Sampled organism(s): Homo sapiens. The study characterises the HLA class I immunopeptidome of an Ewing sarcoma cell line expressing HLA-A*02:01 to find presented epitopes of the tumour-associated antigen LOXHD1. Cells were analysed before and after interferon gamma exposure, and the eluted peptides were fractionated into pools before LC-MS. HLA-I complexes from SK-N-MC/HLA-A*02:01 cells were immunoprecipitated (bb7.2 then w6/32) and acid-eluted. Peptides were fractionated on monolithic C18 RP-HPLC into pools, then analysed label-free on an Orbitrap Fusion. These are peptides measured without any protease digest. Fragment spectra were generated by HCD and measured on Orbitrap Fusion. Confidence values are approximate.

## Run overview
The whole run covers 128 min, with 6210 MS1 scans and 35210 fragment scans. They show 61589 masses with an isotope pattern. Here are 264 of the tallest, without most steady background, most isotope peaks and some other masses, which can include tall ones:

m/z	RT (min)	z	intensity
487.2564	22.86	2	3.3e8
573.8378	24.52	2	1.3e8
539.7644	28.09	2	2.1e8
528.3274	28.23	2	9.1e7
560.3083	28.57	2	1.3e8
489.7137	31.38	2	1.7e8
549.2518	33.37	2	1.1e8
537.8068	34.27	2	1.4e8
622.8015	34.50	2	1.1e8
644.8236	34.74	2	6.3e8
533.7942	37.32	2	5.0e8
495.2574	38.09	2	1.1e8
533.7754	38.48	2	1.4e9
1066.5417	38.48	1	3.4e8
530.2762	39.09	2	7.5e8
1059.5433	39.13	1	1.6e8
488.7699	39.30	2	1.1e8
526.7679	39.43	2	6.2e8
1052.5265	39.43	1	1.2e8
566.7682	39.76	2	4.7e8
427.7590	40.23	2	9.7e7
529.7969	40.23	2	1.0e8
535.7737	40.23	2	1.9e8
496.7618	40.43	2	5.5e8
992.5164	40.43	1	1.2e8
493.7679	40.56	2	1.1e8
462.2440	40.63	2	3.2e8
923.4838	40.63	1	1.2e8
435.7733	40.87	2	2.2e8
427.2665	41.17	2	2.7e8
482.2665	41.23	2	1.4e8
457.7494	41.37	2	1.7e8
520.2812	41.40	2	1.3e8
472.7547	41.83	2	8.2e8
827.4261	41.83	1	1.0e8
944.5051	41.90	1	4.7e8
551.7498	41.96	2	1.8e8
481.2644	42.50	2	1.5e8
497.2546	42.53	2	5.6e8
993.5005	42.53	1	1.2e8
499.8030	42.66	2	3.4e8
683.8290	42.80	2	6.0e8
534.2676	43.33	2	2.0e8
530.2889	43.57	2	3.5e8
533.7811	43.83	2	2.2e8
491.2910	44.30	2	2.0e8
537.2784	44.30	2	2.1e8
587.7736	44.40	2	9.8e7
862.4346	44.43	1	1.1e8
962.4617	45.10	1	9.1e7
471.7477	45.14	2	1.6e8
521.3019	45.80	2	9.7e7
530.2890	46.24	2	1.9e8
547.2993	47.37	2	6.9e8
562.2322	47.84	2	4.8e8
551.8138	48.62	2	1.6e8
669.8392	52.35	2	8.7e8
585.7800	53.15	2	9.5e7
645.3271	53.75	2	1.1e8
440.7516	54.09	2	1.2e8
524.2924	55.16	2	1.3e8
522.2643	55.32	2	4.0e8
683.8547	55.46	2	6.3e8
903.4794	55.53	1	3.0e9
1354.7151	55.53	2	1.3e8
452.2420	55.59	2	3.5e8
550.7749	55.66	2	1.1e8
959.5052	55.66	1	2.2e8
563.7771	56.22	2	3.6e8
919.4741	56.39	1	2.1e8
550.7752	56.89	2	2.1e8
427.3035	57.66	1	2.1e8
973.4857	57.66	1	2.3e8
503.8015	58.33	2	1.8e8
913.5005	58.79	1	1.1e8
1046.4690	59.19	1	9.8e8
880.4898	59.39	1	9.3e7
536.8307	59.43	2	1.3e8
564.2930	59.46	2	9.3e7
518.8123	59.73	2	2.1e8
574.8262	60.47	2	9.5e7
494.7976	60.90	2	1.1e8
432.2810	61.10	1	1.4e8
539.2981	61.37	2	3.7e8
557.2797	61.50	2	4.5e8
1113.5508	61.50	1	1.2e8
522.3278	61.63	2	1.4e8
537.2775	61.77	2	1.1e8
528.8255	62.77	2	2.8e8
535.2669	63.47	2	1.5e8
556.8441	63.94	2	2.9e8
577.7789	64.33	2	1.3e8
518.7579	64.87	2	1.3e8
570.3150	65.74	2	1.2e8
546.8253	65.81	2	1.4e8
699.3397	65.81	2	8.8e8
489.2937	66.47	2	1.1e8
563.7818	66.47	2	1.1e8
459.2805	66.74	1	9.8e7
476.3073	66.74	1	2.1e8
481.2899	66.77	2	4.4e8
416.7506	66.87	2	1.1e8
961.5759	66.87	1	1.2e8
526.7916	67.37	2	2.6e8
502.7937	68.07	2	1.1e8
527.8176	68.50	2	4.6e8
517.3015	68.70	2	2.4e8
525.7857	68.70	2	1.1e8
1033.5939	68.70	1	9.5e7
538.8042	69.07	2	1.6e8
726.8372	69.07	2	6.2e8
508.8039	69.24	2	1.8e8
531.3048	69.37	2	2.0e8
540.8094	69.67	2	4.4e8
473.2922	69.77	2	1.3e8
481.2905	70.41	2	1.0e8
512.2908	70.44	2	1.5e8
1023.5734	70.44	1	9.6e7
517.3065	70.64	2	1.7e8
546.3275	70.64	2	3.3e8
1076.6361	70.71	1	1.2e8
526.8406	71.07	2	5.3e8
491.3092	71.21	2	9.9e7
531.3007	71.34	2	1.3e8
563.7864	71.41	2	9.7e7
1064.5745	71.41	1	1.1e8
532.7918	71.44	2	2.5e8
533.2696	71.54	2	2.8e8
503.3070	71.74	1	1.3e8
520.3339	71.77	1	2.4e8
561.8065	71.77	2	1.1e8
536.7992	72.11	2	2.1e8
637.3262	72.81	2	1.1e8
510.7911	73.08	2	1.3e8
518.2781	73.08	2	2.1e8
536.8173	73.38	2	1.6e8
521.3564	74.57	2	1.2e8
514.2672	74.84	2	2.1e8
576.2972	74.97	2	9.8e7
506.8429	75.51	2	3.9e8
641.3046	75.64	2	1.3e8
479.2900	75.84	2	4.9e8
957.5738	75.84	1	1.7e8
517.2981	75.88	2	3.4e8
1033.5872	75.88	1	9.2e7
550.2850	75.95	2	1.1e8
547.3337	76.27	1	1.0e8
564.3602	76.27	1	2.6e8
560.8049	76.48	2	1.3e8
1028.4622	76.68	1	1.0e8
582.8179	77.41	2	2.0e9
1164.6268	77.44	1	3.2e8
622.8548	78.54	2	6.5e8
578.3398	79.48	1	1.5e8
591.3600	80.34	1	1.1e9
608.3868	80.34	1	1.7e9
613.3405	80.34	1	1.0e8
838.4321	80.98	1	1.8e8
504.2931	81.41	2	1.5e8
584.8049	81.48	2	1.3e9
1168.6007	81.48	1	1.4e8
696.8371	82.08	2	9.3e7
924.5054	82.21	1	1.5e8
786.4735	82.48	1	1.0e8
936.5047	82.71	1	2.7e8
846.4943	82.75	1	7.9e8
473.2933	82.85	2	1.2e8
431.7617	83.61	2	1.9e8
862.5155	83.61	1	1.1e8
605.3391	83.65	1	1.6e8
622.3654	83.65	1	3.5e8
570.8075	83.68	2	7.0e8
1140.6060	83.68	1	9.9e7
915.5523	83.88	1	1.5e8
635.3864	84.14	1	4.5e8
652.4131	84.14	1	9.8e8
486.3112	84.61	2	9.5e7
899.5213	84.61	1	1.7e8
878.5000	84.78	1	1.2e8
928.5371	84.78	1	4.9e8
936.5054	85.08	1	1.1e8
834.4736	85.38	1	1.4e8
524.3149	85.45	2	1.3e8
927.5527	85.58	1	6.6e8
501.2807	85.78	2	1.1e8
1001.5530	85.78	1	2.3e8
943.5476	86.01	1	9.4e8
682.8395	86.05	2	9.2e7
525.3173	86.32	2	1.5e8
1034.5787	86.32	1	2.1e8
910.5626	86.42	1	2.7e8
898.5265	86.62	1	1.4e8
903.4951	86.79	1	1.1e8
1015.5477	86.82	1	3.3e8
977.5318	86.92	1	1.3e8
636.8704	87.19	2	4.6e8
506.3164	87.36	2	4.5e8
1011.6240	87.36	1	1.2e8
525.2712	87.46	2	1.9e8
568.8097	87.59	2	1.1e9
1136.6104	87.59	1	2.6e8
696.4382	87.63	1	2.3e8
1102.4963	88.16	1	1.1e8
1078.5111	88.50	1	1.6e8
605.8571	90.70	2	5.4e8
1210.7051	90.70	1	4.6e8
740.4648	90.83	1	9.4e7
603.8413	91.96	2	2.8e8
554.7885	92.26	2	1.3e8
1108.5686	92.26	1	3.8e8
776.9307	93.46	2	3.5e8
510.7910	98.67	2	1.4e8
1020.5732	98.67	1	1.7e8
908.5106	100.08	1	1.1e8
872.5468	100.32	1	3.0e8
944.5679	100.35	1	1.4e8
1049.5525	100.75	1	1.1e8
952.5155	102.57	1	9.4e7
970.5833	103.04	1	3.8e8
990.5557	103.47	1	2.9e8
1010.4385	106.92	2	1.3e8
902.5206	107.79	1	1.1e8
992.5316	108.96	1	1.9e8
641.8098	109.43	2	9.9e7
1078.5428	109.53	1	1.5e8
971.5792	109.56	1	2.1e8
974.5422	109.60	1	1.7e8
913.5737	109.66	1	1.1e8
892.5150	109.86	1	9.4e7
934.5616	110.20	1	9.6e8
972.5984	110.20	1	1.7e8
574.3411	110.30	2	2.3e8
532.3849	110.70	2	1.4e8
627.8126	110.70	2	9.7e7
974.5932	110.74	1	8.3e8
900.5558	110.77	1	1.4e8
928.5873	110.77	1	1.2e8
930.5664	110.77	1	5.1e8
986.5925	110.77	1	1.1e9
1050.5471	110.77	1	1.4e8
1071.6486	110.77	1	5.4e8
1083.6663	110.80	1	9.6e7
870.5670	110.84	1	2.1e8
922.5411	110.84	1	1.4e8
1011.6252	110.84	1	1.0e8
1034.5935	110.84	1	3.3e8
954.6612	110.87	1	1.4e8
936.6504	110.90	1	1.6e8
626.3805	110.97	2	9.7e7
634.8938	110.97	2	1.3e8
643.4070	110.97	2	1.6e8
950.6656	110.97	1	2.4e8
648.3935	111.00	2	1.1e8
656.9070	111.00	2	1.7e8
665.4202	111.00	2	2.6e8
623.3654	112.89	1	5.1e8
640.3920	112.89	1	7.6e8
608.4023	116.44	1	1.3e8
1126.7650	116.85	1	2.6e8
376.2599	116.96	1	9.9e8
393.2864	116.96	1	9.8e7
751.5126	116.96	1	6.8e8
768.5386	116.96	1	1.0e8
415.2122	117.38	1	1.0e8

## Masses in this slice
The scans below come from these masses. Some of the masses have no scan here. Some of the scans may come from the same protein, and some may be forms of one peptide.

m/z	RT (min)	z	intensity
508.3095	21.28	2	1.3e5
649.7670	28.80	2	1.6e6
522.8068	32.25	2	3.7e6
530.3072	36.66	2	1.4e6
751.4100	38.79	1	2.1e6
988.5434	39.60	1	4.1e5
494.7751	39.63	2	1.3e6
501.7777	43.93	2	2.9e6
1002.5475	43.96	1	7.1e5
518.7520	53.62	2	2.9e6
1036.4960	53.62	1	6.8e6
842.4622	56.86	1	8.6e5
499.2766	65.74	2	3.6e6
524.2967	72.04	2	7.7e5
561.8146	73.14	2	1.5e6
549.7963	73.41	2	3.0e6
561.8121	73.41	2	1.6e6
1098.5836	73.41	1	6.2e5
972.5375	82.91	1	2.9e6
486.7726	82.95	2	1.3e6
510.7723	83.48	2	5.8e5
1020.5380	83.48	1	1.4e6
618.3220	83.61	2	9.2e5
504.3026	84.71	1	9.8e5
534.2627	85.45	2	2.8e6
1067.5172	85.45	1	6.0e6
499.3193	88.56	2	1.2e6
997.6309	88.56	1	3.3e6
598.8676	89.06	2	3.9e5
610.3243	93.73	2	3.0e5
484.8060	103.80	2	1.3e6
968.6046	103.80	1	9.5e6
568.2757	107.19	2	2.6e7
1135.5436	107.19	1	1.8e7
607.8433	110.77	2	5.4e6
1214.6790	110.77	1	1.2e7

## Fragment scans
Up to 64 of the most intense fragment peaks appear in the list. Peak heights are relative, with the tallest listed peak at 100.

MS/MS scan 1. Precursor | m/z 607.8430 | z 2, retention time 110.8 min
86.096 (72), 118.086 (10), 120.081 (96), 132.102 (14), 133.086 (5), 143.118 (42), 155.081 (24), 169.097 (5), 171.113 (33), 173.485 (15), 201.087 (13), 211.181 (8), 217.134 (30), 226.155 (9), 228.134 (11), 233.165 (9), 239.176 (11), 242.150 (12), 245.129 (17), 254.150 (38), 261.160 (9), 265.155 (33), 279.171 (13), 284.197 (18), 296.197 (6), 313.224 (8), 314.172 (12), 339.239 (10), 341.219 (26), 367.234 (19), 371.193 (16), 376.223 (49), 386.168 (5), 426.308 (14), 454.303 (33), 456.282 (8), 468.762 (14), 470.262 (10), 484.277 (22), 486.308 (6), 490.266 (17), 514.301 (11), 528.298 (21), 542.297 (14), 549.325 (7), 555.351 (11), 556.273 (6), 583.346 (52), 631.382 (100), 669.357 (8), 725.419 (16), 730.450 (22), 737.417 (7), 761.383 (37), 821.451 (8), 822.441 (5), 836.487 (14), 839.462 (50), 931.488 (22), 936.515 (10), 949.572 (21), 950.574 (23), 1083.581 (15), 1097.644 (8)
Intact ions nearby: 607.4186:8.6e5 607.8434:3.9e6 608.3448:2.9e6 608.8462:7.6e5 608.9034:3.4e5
Peptide call: GLIGIGDVNPFL - 0.99
Ion assignments:
86.096  imm(L/I)
120.081  imm(F)
132.102  y_1
143.118  a_2
171.113  b_2
217.134  internal-PF-CO
228.134  internal-GIG
245.129  internal-PF
261.160  y_2-H2O
279.171  y_2
284.197  b_3
313.224  a_4
341.219  b_4
376.223  y_3
386.168  internal-GDVN
426.308  a_5
454.303  b_5
490.266  y_4
725.419  b_8
761.383  y_7
821.451  b_9-H2O
822.441  b_9-NH3
839.462  b_9
931.488  y_9
936.515  b_10
1083.581  b_11
Apparently also in the isolation window: GIAELVPGVLFV, 2+, precursor 607.36. Ions: y_1 118.086, b_3 242.150, y_2 265.155, b_4 371.193, b_5 484.277, b_6 583.346, y_6 631.382, y_7 730.450, b_8 737.417, b_9 836.487, b_10 949.572

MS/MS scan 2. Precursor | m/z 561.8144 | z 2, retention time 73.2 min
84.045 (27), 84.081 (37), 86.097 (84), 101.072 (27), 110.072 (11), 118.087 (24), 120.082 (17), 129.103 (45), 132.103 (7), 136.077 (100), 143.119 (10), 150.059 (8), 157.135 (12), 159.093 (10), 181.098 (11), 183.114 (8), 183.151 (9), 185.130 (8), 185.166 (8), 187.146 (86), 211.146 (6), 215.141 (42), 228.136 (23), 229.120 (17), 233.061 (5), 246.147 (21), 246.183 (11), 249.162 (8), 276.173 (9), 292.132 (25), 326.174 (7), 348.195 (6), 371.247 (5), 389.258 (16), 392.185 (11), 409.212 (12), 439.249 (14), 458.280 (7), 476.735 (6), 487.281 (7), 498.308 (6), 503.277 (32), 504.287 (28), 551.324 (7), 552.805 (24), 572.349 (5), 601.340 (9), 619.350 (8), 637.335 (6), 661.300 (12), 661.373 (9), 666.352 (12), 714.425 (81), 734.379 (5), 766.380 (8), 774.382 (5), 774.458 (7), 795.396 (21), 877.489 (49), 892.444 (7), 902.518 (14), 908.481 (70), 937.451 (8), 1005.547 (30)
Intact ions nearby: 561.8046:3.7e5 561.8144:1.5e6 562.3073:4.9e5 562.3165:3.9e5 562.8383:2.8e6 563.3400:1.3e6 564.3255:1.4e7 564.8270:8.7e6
Peptide call: KFIDPIYQV - 0.99
Ion assignments:
84.045  imm(Q-NH3)
84.081  imm(K-NH3)
86.097  imm(L/I)
101.072  imm(Q)
118.087  y_1
120.082  imm(F)
136.077  imm(Y)
183.151  internal-PI-CO
211.146  internal-PI
228.136  y_2-H2O
229.120  y_2-NH3
246.147  y_2
276.173  b_2
292.132  internal-YQ
326.174  internal-IDP
371.247  b_3-H2O
389.258  b_3
392.185  y_3-NH3
409.212  y_3
439.249  b_7 2+
503.277  b_8 2+
504.287  b_4
601.340  b_5
619.350  y_5
714.425  b_6
734.379  y_6
877.489  b_7
1005.547  b_8
Apparently also in the isolation window: TLLEDGTFKV, 2+, precursor 561.81. Ions: b_2 215.141, y_2 246.183, y_5 551.324, y_6 666.352, y_7 795.396, y_8 908.481

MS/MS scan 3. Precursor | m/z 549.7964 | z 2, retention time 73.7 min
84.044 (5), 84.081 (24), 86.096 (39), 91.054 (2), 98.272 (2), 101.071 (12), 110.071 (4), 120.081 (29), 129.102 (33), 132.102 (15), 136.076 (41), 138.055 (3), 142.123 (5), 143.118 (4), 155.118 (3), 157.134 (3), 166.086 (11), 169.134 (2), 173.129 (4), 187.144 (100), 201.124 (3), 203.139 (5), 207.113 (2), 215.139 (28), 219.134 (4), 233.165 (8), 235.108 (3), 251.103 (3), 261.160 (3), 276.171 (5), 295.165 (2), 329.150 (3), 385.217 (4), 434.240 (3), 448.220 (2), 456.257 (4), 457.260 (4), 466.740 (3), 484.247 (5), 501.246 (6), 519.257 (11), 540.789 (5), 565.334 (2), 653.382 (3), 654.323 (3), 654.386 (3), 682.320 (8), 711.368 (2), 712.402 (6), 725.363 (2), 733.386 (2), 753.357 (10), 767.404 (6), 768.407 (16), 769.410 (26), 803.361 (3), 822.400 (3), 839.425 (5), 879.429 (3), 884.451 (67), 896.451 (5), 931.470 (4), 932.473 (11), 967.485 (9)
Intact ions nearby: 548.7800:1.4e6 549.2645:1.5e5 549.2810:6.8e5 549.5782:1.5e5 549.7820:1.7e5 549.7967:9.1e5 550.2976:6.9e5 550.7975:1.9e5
Peptide call: TIGDFKAYAL - 0.99
Ion assignments:
84.081  imm(K-NH3)
86.096  imm(L/I)
120.081  imm(F)
132.102  y_1
136.076  imm(Y)
187.144  a_2
203.139  y_2
207.113  internal-AY-CO
215.139  b_2
235.108  internal-AY
276.171  internal-FK
434.240  internal-KAYA
448.220  internal-GDFK
484.247  b_9 2+
540.789  precursor-H2O 2+
565.334  y_5
712.402  y_6
733.386  b_7
879.429  b_8-NH3
884.451  y_8
896.451  b_8
967.485  b_9

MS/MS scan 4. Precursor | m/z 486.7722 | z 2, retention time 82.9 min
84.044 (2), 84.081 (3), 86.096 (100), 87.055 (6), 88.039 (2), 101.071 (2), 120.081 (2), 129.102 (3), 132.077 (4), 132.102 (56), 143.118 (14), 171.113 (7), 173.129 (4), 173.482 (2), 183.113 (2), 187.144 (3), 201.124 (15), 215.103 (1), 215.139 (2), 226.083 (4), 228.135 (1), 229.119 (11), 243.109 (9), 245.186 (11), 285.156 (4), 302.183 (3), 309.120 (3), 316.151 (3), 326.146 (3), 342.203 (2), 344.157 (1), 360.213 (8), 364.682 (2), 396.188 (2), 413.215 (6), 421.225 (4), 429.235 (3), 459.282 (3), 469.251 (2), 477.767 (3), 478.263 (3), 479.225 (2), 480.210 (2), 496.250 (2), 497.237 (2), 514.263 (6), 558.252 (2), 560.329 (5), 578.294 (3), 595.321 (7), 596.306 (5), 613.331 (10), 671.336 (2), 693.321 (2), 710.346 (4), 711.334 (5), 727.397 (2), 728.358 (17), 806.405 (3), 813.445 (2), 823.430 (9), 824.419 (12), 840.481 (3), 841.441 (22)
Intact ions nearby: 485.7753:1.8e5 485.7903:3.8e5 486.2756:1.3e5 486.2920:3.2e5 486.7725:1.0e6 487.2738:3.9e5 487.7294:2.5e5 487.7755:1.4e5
Peptide call: GLNQTVDLL - 0.99
Ion assignments:
84.044  imm(Q-NH3)
86.096  imm(L/I)
87.055  imm(N)
88.039  imm(D)
101.071  imm(Q)
132.102  y_1
143.118  a_2
171.113  b_2
173.129  internal-TV-CO
183.113  internal-TV-H2O
201.124  internal-TV
215.103  internal-VD
228.135  internal-LN
229.119  internal-DL
243.109  internal-NQ
245.186  y_2
285.156  b_3
316.151  internal-TVD
326.146  internal-NQT-H2O
342.203  y_3-H2O
344.157  internal-NQT
360.213  y_3
396.188  b_4-NH3
413.215  b_4
429.235  internal-TVDL
459.282  y_4
477.767  precursor-H2O 2+
478.263  precursor-NH3 2+
496.250  b_5-H2O
497.237  b_5-NH3
514.263  b_5
560.329  y_5
595.321  b_6-H2O
596.306  b_6-NH3
613.331  b_6
710.346  b_7-H2O
711.334  b_7-NH3
728.358  b_7
813.445  a_8
823.430  b_8-H2O
824.419  b_8-NH3
841.441  b_8

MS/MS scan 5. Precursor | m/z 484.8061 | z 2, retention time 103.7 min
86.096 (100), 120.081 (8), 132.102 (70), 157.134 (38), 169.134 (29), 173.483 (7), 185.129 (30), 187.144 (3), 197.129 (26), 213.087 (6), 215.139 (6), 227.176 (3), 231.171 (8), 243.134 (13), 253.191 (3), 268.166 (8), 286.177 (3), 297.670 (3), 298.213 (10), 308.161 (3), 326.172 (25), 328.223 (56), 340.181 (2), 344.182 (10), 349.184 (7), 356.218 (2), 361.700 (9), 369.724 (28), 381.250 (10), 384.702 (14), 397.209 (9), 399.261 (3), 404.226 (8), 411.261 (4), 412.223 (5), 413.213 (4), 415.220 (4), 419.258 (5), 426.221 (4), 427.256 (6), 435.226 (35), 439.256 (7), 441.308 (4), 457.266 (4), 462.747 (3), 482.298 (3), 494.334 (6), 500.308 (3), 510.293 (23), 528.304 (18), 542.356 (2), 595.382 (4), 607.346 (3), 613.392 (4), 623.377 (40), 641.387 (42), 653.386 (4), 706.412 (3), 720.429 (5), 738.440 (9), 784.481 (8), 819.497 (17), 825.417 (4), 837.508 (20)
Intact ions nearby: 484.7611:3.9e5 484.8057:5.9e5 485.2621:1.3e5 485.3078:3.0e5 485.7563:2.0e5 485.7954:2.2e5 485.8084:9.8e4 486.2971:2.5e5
Peptide call: AILETIPVL - 0.99
Ion assignments:
86.096  imm(L/I)
132.102  y_1
157.134  a_2
169.134  internal-PV-CO
185.129  b_2
187.144  internal-TI-CO
197.129  internal-PV
215.139  internal-TI
227.176  internal-IL
231.171  y_2
243.134  internal-LE
298.213  b_3
326.172  internal-LET-H2O
328.223  y_3
344.182  internal-LET
356.218  internal-ILE
399.261  a_4
411.261  internal-TIPV
427.256  b_4
441.308  y_4
457.266  internal-ILET
500.308  a_5
510.293  b_5-H2O
528.304  b_5
542.356  y_5
613.392  a_6
623.377  b_6-H2O
641.387  b_6
653.386  y_6-H2O
720.429  b_7-H2O
738.440  b_7
784.481  y_7
819.497  b_8-H2O
837.508  b_8

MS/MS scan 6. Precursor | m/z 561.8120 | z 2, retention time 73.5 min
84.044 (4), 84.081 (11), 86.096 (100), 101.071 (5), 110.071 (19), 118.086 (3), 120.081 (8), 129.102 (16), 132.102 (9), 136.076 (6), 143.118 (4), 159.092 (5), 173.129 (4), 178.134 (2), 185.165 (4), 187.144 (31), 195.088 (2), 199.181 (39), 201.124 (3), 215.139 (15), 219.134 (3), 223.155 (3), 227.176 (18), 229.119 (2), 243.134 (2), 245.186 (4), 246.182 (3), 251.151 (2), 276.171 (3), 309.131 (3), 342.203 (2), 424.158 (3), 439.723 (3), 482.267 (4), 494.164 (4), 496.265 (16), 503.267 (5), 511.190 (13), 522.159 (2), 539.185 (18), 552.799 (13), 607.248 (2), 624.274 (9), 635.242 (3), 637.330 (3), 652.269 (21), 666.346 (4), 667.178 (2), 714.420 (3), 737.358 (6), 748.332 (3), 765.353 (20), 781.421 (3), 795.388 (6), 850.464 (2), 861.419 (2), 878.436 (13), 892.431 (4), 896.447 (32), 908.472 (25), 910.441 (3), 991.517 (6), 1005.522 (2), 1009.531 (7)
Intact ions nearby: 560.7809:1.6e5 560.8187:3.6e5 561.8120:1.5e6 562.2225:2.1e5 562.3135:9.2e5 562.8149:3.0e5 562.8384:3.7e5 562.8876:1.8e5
Peptide call: LLDDNGHIIL - 0.99
Ion assignments:
86.096  imm(L/I)
110.071  imm(H)
132.102  y_1
195.088  internal-GH
199.181  a_2
201.124  internal-LD-CO
223.155  internal-HI-CO
227.176  b_2
229.119  internal-LD
245.186  y_2
251.151  internal-HI
309.131  internal-NGH
342.203  b_3
424.158  internal-DNGH
439.723  b_8 2+
496.265  b_9 2+
737.358  a_7
748.332  b_7-NH3
765.353  b_7
781.421  y_7
861.419  b_8-NH3
878.436  b_8
896.447  y_8
991.517  b_9
1009.531  y_9
Apparently also in the isolation window: TLLEDGTFKV, 2+, precursor 561.81. Ions: y_1 118.086, b_2 215.139, y_2 246.182, y_6 666.346, y_7 795.388, y_8 908.472, b_9 1005.522

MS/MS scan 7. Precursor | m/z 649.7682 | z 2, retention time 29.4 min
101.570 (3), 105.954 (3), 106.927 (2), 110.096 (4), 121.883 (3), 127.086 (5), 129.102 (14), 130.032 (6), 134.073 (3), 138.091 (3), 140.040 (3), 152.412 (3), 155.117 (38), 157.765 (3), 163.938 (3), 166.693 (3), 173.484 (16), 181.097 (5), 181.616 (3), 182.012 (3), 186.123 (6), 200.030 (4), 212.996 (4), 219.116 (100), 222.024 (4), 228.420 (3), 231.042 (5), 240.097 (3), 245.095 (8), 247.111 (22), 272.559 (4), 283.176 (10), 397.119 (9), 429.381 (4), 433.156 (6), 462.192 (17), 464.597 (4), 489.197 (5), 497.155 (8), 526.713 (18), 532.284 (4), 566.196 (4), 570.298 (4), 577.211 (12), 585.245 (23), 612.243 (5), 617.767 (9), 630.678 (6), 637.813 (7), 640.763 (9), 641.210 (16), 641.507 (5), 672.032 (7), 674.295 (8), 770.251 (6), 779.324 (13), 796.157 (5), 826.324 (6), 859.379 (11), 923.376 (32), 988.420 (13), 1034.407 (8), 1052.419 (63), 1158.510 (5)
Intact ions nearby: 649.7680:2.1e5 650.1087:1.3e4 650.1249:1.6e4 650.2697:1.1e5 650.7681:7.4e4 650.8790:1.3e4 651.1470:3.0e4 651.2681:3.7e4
Peptide call: no reliable match

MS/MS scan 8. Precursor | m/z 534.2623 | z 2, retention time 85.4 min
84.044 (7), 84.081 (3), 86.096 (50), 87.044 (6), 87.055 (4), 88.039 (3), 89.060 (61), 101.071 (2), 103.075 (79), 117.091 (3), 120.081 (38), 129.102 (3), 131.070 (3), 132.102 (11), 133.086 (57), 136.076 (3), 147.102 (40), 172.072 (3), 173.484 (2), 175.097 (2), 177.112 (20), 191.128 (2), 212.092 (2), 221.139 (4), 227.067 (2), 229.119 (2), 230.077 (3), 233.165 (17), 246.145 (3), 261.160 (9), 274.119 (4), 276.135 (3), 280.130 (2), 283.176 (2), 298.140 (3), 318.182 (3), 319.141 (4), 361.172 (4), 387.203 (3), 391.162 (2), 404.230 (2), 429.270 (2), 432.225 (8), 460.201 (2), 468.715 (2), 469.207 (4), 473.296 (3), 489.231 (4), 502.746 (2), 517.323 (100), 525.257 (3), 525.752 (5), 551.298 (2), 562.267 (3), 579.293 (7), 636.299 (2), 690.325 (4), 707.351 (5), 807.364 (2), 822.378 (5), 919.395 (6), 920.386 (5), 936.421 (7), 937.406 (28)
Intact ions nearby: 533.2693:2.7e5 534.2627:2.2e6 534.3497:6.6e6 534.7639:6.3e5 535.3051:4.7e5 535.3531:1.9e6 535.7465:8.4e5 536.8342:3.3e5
Peptide call: FLGNFQDNL - 0.99
Ion assignments:
84.044  imm(Q-NH3)
86.096  imm(L/I)
87.055  imm(N)
88.039  imm(D)
101.071  imm(Q)
120.081  imm(F)
132.102  y_1
229.119  y_2-NH3
233.165  a_2
246.145  y_2
261.160  b_2
318.182  b_3
319.141  internal-GNF
361.172  y_3
391.162  internal-FQD
404.230  a_4
432.225  b_4
489.231  y_4
525.257  precursor-H2O 2+
525.752  precursor-NH3 2+
551.298  a_5
562.267  b_5-NH3
579.293  b_5
636.299  y_5
690.325  b_6-NH3
707.351  b_6
807.364  y_7
822.378  b_7
919.395  b_8-NH3
936.421  b_8

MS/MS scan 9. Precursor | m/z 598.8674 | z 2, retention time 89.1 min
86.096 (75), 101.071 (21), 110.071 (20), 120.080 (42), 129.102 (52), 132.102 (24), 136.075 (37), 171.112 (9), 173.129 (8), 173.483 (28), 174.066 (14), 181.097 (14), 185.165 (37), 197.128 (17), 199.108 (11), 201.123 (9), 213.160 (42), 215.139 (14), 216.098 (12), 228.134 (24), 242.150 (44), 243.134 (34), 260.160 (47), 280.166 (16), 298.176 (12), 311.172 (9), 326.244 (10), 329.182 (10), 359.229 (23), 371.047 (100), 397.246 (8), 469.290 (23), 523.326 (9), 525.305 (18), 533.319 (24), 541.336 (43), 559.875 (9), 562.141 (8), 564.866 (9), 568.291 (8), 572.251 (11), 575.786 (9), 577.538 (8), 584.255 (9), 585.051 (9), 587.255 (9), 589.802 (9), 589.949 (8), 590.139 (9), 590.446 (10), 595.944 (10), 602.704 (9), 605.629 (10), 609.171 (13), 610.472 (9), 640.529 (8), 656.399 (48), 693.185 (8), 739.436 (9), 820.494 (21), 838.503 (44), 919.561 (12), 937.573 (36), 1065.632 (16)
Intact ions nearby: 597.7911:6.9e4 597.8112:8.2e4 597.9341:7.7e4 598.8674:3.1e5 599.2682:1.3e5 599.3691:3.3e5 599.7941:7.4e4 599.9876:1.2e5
Peptide call: VLLSQPTVVQL - 0.99
Ion assignments:
86.096  imm(L/I)
101.071  imm(Q)
132.102  y_1
171.112  internal-PT-CO
173.129  internal-LS-CO
181.097  internal-PT-H2O
185.165  a_2
199.108  internal-PT
201.123  internal-LS
213.160  b_2
216.098  internal-SQ
228.134  internal-VQ
242.150  y_2-H2O
243.134  y_2-NH3
260.160  y_2
280.166  internal-PTV-H2O
298.176  internal-PTV
311.172  internal-LSQ-H2O
326.244  b_3
329.182  internal-LSQ
359.229  y_3
397.246  internal-PTVV
523.326  b_5-H2O
525.305  internal-PTVVQ
541.336  b_5
656.399  y_6
739.436  b_7
820.494  b_8-H2O
838.503  b_8
919.561  b_9-H2O
937.573  b_9
1065.632  b_10

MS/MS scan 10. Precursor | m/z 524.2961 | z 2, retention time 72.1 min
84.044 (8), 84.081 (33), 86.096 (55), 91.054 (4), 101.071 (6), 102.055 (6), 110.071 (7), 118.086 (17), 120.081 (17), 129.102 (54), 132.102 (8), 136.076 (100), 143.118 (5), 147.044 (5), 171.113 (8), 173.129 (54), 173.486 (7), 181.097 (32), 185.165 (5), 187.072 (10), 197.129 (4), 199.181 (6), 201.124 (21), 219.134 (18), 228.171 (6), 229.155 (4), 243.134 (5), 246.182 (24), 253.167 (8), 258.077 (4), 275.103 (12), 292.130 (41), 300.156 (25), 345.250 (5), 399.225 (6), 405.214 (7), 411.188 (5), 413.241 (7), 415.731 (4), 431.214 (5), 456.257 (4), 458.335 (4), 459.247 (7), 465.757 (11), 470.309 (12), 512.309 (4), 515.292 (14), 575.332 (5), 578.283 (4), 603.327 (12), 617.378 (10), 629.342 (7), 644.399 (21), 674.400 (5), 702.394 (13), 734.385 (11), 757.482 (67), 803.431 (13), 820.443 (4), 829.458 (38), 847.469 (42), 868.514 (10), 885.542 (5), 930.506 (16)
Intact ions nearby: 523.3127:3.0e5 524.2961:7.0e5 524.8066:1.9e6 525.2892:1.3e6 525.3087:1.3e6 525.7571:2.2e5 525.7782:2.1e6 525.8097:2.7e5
Peptide call: SIIRFPDTV - 0.99
Ion assignments:
86.096  imm(L/I)
118.086  y_1
120.081  imm(F)
173.129  a_2
201.124  b_2
219.134  y_2
431.214  y_4
465.757  b_8 2+
470.309  b_4
515.292  precursor-H2O 2+
578.283  y_5
617.378  b_5
734.385  y_6
829.458  b_7
847.469  y_7
930.506  b_8
Apparently also in the isolation window: YQLGELVKV, 2+, precursor 524.81. Ions: y_2 246.182, b_2 292.130, y_3 345.250, b_3 405.214, y_4 458.335, y_6 644.399, y_7 757.482, b_7 803.431, y_8 885.542

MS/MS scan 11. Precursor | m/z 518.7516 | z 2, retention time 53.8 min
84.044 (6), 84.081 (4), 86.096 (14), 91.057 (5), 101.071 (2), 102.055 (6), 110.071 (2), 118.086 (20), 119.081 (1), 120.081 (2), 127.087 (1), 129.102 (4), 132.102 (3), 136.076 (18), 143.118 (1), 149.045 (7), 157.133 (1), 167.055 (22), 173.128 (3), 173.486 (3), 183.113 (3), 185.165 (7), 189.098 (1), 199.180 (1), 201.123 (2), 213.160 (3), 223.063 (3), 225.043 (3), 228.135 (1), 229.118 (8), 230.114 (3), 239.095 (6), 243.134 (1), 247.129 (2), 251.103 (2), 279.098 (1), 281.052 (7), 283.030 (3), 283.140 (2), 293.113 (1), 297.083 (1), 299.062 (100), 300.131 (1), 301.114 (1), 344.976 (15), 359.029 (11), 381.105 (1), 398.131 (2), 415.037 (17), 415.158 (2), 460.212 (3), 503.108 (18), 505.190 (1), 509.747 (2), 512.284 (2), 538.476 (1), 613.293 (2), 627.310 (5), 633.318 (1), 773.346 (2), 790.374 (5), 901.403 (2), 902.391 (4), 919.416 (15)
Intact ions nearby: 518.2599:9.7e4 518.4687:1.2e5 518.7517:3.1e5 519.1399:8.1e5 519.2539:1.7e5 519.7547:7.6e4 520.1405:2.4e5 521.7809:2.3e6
Peptide call: VINGQDYEV - 0.99
Ion assignments:
84.044  imm(E-H2O)
86.096  imm(L/I)
101.071  imm(Q)
102.055  imm(E)
118.086  y_1
136.076  imm(Y)
185.165  a_2
213.160  b_2
229.118  y_2-H2O
247.129  y_2
300.131  internal-NGQ
301.114  internal-GQD
415.158  internal-NGQD
509.747  precursor-H2O 2+
512.284  b_5
627.310  b_6
773.346  b_7-NH3
790.374  b_7
901.403  b_8-H2O
902.391  b_8-NH3
919.416  b_8

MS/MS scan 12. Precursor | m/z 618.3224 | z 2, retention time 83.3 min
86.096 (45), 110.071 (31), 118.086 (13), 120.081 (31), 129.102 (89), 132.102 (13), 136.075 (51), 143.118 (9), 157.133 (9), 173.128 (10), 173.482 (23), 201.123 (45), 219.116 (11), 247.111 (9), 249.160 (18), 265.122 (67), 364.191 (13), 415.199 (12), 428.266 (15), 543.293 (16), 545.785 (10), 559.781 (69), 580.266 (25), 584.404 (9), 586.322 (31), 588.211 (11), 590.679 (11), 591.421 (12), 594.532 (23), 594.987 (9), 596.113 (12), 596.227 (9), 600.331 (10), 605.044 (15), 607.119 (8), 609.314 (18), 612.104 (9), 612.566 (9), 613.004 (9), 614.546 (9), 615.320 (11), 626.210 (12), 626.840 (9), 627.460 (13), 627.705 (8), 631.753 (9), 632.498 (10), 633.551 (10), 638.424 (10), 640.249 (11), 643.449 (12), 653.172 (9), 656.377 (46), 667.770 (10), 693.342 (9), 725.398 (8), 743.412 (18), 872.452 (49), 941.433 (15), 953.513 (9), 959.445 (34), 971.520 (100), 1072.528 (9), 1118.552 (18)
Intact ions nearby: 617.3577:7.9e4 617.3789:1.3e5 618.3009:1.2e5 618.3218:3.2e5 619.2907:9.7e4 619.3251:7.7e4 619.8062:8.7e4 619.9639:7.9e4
Peptide call: KLWDISEVM[+15.9949]V - 0.99
Ion assignments:
86.096  imm(L/I)
118.086  y_1
201.123  y_2-CH4SO
247.111  y_2-H2O
265.122  y_2
364.191  y_3
415.199  internal-LWD
428.266  b_3
543.293  b_4
559.781  b_9 2+
580.266  y_5
586.322  precursor-CH4SO 2+
609.314  precursor-H2O 2+
656.377  b_5
725.398  b_6-H2O
743.412  b_6
872.452  b_7
953.513  b_8-H2O
971.520  b_8
1118.552  b_9

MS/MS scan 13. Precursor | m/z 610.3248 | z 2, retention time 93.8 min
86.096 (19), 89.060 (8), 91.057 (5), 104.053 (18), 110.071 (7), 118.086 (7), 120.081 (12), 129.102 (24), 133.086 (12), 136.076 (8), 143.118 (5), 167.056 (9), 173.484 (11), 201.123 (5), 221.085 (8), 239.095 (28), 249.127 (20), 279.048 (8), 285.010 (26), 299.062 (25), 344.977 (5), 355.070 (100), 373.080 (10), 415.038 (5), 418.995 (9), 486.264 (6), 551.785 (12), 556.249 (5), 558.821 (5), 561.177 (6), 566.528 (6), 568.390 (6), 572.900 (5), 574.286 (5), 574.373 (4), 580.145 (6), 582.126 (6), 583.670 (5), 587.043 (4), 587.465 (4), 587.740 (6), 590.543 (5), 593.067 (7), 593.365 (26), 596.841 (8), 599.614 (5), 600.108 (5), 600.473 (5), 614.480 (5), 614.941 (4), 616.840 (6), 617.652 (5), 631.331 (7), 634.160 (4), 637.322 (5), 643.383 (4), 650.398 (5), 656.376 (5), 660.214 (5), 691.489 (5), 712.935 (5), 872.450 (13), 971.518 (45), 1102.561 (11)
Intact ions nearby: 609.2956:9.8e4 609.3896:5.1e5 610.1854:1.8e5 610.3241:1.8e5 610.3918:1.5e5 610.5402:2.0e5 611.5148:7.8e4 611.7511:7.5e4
Compared with scan 12, this peptide measures about 16.00 Da lighter. Shared peaks include scan 12's b_5, b_7, b_8 and y_1. Moved by the same mass, divided by the ion's charge: that scan's b_9 to 1102.561, b_9 2+ to 551.785, y_2 to 249.127.
Peptide call: KLWDISEVMV - 0.90
Ion assignments:
86.096  imm(L/I)
104.053  imm(M)
118.086  y_1
249.127  y_2
486.264  b_8 2+
551.785  b_9 2+
656.376  b_5
872.450  b_7
971.518  b_8
1102.561  b_9

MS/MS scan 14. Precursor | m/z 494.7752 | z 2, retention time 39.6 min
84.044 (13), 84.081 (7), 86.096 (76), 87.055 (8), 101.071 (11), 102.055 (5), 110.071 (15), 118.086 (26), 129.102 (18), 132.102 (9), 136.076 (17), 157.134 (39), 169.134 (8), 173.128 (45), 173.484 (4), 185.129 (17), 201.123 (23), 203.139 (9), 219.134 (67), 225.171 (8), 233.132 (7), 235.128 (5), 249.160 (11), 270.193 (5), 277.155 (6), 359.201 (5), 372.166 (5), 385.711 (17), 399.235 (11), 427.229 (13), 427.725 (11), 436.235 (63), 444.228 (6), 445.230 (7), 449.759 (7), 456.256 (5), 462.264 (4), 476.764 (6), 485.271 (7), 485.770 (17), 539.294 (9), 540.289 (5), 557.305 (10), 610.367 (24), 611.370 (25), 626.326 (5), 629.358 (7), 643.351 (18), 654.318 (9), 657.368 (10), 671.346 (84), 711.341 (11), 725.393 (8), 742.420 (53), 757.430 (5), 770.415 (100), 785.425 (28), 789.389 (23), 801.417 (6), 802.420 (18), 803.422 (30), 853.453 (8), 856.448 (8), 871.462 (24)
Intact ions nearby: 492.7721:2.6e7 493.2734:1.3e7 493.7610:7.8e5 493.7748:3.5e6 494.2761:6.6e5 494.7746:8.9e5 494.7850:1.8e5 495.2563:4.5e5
Peptide call: RLEGTNVTV - 0.99
Ion assignments:
84.044  imm(E-H2O)
86.096  imm(L/I)
87.055  imm(N)
102.055  imm(E)
118.086  y_1
201.123  y_2-H2O
219.134  y_2
270.193  b_2
385.711  b_7 2+
399.235  b_3
427.229  b_8-H2O 2+
427.725  b_8-NH3 2+
436.235  b_8 2+
456.256  b_4
485.770  precursor-H2O 2+
539.294  b_5-H2O
557.305  b_5
643.351  a_6
654.318  b_6-NH3
671.346  b_6
742.420  a_7
770.415  b_7
853.453  b_8-H2O
871.462  b_8

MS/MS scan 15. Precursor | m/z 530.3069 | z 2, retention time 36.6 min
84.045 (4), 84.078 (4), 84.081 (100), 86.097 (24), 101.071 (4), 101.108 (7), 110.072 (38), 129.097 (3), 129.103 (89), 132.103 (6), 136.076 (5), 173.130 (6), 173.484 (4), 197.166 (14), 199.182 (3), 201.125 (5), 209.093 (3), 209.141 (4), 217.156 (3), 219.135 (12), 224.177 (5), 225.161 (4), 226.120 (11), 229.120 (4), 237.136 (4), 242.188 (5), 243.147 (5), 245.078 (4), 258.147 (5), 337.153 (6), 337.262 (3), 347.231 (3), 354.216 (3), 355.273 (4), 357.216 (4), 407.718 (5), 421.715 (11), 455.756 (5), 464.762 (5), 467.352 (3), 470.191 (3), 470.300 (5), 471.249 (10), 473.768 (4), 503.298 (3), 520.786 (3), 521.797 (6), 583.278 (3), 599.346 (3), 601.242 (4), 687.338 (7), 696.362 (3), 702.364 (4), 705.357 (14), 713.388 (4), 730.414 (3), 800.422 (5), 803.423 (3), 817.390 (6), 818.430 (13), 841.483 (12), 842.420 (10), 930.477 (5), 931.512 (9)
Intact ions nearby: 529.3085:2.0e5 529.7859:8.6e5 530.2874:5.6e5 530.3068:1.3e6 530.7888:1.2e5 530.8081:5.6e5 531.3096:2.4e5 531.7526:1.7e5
Peptide call: KLLDENKSL - 0.99
Ion assignments:
84.045  imm(E-H2O)
84.081  imm(K-NH3)
86.097  imm(L/I)
101.108  a_1
132.103  y_1
201.125  y_2-H2O
219.135  y_2
224.177  b_2-H2O
225.161  b_2-NH3
242.188  b_2
337.262  b_3-H2O
347.231  y_3
355.273  b_3
455.756  b_8-H2O 2+
464.762  b_8 2+
470.300  b_4
471.249  internal-LLDE
521.797  precursor-NH3 2+
599.346  b_5
687.338  y_6-H2O
696.362  b_6-NH3
713.388  b_6
800.422  y_7-H2O
818.430  y_7
841.483  b_7
931.512  y_8
Apparently also in the isolation window: KLDYGQHVV, 2+, precursor 529.79. Ions: y_2 217.156, y_3 354.216, b_3 357.216, y_6 702.364, b_6 705.357, y_7 817.390, b_7 842.420, y_8 930.477

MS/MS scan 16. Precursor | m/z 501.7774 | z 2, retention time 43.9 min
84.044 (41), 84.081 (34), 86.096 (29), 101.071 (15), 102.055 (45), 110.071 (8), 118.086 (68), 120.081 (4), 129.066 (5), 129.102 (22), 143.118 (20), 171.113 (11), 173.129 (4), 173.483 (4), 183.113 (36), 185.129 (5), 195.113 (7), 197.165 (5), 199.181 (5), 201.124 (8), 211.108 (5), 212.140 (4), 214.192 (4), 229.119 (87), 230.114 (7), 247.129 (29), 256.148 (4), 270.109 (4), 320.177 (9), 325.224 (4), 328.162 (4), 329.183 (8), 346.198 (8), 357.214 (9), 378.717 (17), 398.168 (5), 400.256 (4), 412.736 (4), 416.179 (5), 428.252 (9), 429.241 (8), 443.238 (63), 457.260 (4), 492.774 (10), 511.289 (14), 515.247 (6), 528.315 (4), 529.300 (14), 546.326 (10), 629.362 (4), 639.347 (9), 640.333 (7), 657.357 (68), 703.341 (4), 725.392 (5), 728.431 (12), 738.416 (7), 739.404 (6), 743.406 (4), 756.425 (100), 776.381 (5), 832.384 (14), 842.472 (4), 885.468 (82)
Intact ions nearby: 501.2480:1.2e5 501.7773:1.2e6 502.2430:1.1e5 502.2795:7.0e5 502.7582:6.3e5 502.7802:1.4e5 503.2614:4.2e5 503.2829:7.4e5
Peptide call: KIDATQVEV - 0.90; else KTGLQEVEV - 0.05
Ion assignments under the best match:
84.044  imm(E-H2O)
84.081  imm(K-NH3)
86.096  imm(L/I)
101.071  imm(Q)
102.055  imm(E)
118.086  y_1
214.192  a_2
229.119  y_2-H2O
230.114  internal-TQ
247.129  y_2
256.148  b_5-H2O 2+
320.177  b_6-H2O 2+
329.183  b_6 2+
346.198  y_3
357.214  b_3
378.717  b_7 2+
400.256  a_4
416.179  internal-DATQ
428.252  b_4
443.238  b_8 2+
492.774  precursor-H2O 2+
511.289  b_5-H2O
529.300  b_5
629.362  a_6
639.347  b_6-H2O
640.333  b_6-NH3
657.357  b_6
728.431  a_7
738.416  b_7-H2O
739.404  b_7-NH3
756.425  b_7
885.468  b_8

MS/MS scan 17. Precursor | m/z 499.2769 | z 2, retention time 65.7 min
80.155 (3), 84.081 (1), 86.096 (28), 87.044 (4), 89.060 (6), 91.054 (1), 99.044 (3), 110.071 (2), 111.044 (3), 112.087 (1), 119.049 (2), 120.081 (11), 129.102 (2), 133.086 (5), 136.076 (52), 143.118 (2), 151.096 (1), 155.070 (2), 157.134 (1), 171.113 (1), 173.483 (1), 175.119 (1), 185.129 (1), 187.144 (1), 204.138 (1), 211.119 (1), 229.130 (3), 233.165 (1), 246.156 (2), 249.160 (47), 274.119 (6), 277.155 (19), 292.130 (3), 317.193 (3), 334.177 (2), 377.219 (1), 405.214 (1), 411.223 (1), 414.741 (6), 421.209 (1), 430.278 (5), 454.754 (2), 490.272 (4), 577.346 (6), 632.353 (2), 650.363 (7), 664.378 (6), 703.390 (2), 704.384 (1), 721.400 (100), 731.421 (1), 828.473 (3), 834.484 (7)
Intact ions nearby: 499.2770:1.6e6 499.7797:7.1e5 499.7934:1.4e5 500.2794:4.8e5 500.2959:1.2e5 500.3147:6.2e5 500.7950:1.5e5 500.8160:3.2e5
Peptide call: YIGSFLARA - 0.99
Ion assignments:
86.096  imm(L/I)
112.087  imm(R-NH3)
120.081  imm(F)
136.076  imm(Y)
143.118  internal-IG-CO
157.134  internal-LA-CO
171.113  internal-IG
185.129  internal-LA
229.130  y_2-NH3
246.156  y_2
249.160  a_2
274.119  internal-GSF-H2O
277.155  b_2
292.130  internal-GSF
317.193  y_3
334.177  b_3
405.214  internal-IGSF
421.209  b_4
430.278  y_4
454.754  b_8 2+
490.272  precursor-H2O 2+
577.346  y_5
664.378  y_6
703.390  y_7-H2O
721.400  y_7
834.484  y_8

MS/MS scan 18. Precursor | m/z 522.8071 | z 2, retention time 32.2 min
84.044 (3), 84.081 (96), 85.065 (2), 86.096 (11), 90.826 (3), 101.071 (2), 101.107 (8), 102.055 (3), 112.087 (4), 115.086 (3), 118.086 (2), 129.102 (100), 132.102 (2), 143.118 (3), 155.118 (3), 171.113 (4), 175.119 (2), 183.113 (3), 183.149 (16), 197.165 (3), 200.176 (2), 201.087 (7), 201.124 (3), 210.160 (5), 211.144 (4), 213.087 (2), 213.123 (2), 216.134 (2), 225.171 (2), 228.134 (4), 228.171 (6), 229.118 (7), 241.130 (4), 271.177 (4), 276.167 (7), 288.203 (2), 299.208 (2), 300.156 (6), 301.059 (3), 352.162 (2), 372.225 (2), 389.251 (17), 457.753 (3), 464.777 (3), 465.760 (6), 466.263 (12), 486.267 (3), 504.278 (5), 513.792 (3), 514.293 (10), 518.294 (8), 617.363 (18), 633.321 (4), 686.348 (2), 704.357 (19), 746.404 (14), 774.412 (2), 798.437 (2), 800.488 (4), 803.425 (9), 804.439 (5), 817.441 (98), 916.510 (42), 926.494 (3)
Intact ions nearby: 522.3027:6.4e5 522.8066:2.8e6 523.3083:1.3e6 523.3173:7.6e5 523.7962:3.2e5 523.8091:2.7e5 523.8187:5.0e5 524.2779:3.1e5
Peptide call: KVAEVETRL - 0.99
Ion assignments:
84.044  imm(E-H2O)
84.081  imm(K-NH3)
86.096  imm(L/I)
101.107  a_1
102.055  imm(E)
112.087  imm(R-NH3)
132.102  y_1
143.118  internal-VA-CO
171.113  internal-VA
200.176  a_2
201.087  internal-AE
201.124  internal-EV-CO
210.160  b_2-H2O
211.144  b_2-NH3
228.171  b_2
229.118  internal-EV
271.177  y_2-NH3
288.203  y_2
299.208  b_3
300.156  internal-VAE
372.225  y_3-NH3
389.251  y_3
486.267  internal-VETR
514.293  precursor-NH3 2+
518.294  y_4
617.363  y_5
746.404  y_6
817.441  y_7
916.510  y_8

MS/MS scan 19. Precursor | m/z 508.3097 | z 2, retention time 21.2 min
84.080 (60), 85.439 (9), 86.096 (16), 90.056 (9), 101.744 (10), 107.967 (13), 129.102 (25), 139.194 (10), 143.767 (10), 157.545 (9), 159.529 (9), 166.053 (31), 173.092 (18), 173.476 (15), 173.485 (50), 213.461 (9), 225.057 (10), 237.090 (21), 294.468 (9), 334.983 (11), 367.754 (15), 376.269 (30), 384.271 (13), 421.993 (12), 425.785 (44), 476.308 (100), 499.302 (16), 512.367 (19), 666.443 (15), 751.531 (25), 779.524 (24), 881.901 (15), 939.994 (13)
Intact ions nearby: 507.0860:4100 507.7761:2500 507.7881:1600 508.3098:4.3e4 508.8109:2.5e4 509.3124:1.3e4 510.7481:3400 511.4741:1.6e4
Peptide call: KVRKPGIAM[+15.9949] - 0.99
Ion assignments:
84.080  imm(K-NH3)
86.096  imm(L/I)
166.053  y_1
173.092  y_2-CH4SO
237.090  y_2
384.271  b_3
425.785  b_8 2+
476.308  precursor-CH4SO 2+
499.302  precursor-H2O 2+
512.367  b_4
666.443  b_6
751.531  a_7
779.524  b_7

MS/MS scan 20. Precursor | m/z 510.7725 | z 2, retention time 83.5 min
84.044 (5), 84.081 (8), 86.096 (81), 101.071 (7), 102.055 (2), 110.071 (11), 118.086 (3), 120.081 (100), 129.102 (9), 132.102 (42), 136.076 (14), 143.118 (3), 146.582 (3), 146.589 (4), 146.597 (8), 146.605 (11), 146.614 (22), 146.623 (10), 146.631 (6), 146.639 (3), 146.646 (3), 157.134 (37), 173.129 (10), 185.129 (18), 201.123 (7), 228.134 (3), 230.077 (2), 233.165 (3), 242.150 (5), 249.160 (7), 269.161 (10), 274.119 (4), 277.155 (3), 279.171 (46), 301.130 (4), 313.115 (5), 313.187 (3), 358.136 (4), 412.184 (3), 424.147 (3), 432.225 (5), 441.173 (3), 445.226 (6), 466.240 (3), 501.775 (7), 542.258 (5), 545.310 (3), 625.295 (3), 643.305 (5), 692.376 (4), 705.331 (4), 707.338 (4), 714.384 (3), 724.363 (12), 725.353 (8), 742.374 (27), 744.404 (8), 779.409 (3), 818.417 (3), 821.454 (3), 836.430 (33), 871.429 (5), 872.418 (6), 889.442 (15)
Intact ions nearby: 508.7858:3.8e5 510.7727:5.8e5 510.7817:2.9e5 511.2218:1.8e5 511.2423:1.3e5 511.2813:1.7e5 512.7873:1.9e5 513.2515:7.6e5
Peptide call: ALQNDTVFL - 0.99
Ion assignments:
84.044  imm(Q-NH3)
86.096  imm(L/I)
101.071  imm(Q)
120.081  imm(F)
132.102  y_1
157.134  a_2
173.129  internal-TV-CO
185.129  b_2
201.123  internal-TV
230.077  internal-ND
279.171  y_2
313.187  b_3
358.136  internal-QND
542.258  b_5
625.295  b_6-H2O
643.305  b_6
714.384  a_7
724.363  b_7-H2O
725.353  b_7-NH3
742.374  b_7
871.429  b_8-H2O
872.418  b_8-NH3
889.442  b_8
Apparently also in the isolation window: ALGSFIYHL, 2+, precursor 510.78. Ions: b_3 242.150, y_2 269.161, y_3 432.225, y_4 545.310, y_5 692.376, y_6 779.409, y_7 836.430

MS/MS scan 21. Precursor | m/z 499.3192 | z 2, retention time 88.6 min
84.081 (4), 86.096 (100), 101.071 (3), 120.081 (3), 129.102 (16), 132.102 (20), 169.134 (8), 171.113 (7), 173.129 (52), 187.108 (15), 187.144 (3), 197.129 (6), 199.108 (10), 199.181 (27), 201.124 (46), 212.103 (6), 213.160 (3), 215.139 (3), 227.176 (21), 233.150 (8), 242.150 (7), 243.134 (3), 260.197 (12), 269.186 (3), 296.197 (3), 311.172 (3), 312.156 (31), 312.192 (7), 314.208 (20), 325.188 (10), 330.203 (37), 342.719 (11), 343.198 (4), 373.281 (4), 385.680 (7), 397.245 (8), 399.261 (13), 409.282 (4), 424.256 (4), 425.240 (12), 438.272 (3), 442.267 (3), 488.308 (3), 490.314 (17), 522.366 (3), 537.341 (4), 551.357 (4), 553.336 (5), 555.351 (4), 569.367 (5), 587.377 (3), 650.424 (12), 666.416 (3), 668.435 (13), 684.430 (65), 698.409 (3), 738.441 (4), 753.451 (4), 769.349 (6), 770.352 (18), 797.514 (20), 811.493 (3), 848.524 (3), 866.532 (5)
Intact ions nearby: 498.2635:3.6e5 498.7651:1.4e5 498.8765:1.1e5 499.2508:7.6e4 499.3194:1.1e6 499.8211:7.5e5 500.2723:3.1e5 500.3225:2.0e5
Peptide call: IIIQTVPTL - 0.95
Ion assignments:
86.096  imm(L/I)
101.071  imm(Q)
132.102  y_1
199.181  a_2
215.139  y_2-H2O
227.176  b_2
233.150  y_2
312.192  y_3-H2O
325.188  internal-IQT-H2O
330.203  y_3
343.198  internal-IQT
442.267  internal-IQTV
490.314  precursor-H2O 2+
551.357  b_5-H2O
569.367  b_5
650.424  b_6-H2O
668.435  b_6
753.451  y_7-H2O
848.524  b_8-H2O
866.532  b_8

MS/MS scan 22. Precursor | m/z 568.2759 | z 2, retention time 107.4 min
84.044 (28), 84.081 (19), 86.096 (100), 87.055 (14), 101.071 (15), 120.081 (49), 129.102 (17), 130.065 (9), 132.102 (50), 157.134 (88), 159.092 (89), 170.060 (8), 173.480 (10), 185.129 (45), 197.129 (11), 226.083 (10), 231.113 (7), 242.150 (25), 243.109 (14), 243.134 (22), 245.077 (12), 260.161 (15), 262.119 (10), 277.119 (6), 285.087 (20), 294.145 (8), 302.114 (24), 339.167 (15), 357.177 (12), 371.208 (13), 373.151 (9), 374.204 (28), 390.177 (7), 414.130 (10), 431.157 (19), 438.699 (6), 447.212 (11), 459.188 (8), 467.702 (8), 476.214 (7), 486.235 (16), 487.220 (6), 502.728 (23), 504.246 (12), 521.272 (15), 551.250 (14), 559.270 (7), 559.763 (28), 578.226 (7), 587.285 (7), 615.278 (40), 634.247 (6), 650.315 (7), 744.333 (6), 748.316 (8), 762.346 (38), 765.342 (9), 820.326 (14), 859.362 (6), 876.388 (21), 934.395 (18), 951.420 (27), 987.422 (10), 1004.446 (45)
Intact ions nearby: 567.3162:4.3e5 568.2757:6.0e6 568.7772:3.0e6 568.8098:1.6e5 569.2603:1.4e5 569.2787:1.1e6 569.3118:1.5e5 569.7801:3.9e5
Peptide call: ALWDEFNQL - 0.99
Ion assignments:
84.044  imm(E-H2O)
86.096  imm(L/I)
87.055  imm(N)
101.071  imm(Q)
120.081  imm(F)
132.102  y_1
157.134  a_2
159.092  imm(W)
185.129  b_2
242.150  y_2-H2O
243.109  internal-NQ
243.134  y_2-NH3
245.077  internal-DE
260.161  y_2
262.119  internal-FN
277.119  internal-EF
302.114  internal-WD
357.177  y_3-NH3
371.208  b_3
374.204  y_3
390.177  internal-FNQ
431.157  internal-WDE
486.235  b_4
504.246  y_4-NH3
521.272  y_4
559.270  precursor-H2O 2+
559.763  precursor-NH3 2+
578.226  internal-WDEF
587.285  a_5
615.278  b_5
650.315  y_5
744.333  b_6-H2O
748.316  y_6-NH3
762.346  b_6
765.342  y_6
859.362  b_7-NH3
876.388  b_7
934.395  y_7-NH3
951.420  y_7
987.422  b_8-NH3
1004.446  b_8

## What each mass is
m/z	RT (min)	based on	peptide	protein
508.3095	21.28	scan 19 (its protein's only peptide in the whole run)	KVRKPGIAM[+15.9949]	RMDN2 (rests on one peptide)
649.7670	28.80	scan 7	unknown	-
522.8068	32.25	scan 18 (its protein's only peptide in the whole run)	KVAEVETRL	CCHCR1 (rests on one peptide)
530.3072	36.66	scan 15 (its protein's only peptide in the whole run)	KLLDENKSL	MAP3K7 (rests on one peptide)
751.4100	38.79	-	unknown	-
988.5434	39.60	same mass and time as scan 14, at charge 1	RLEGTNVTV	RDH14
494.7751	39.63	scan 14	RLEGTNVTV	RDH14
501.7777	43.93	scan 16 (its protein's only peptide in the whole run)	KIDATQVEV	SUCLG2 (rests on one peptide)
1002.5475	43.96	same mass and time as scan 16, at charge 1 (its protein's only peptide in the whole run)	KIDATQVEV	SUCLG2 (rests on one peptide)
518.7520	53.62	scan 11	VINGQDYEV	ATF6
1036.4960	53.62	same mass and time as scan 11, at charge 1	VINGQDYEV	ATF6
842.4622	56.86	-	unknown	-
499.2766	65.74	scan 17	YIGSFLARA	RRN3 (or a close relative)
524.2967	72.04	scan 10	SIIRFPDTV	NOMO1 (or a close relative)
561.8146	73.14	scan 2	KFIDPIYQV	RRN3
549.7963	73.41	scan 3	TIGDFKAYAL	NOMO1 (or a close relative)
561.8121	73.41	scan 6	LLDDNGHIIL	TBX1 (or a close relative)
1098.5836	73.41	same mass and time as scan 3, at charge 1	TIGDFKAYAL	NOMO1 (or a close relative)
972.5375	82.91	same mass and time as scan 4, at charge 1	GLNQTVDLL	WDR26
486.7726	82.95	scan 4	GLNQTVDLL	WDR26
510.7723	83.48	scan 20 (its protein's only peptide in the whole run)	ALQNDTVFL	ICOSLG (rests on one peptide)
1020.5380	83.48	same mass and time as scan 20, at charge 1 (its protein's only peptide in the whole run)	ALQNDTVFL	ICOSLG (rests on one peptide)
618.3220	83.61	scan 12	KLWDISEVM[+15.9949]V	RDH14
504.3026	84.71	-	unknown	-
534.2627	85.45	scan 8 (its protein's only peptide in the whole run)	FLGNFQDNL	FMNL3 (rests on one peptide)
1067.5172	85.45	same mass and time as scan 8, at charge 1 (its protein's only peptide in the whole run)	FLGNFQDNL	FMNL3 (rests on one peptide)
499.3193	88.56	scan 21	IIIQTVPTL	ATF6
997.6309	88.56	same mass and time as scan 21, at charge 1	IIIQTVPTL	ATF6
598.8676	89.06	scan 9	VLLSQPTVVQL	ATF6
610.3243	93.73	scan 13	KLWDISEVMV	RDH14
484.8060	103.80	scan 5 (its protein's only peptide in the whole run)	AILETIPVL	ARHGAP28 (rests on one peptide)
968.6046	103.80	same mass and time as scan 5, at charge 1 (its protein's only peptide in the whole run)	AILETIPVL	ARHGAP28 (rests on one peptide)
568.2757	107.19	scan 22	ALWDEFNQL	TBX1
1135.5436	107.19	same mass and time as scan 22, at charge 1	ALWDEFNQL	TBX1
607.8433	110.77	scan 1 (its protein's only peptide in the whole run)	GLIGIGDVNPFL	MIER2 (rests on one peptide)
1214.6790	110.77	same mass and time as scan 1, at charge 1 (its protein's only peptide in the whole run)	GLIGIGDVNPFL	MIER2 (rests on one peptide)

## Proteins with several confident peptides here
- Scans 2 and 17: 2 peptides of RNA polymerase I-specific transcription initiation factor RRN3 (RRN3, Q9NYV6). These scans cover residues 406-414 and 572-580 of its 651 residues. 1 of the peptides could also come from a close relative.
- Scans 3 and 10: 2 peptides of BOS complex subunit NOMO1 (NOMO1, Q15155). These scans cover residues 415-423 and 866-875 of its 1222 residues. Each could also come from a close relative.
- Scans 6 and 22: 2 peptides of T-box transcription factor TBX1 (TBX1, O43435). These scans cover residues 118-126 and 222-231 of its 398 residues. 1 of the peptides could also come from a close relative.
- Scans 9, 11 and 21: 3 peptides of Cyclic AMP-dependent transcription factor ATF-6 alpha (ATF6, P18850). These scans cover residues 203-211, 233-243 and 604-612 of its 670 residues.
- Scans 12, 13 and 14: 2 peptides of Retinol dehydrogenase 14 (RDH14, Q9HBH5). These scans cover residues 234-242 and 323-332 of its 336 residues.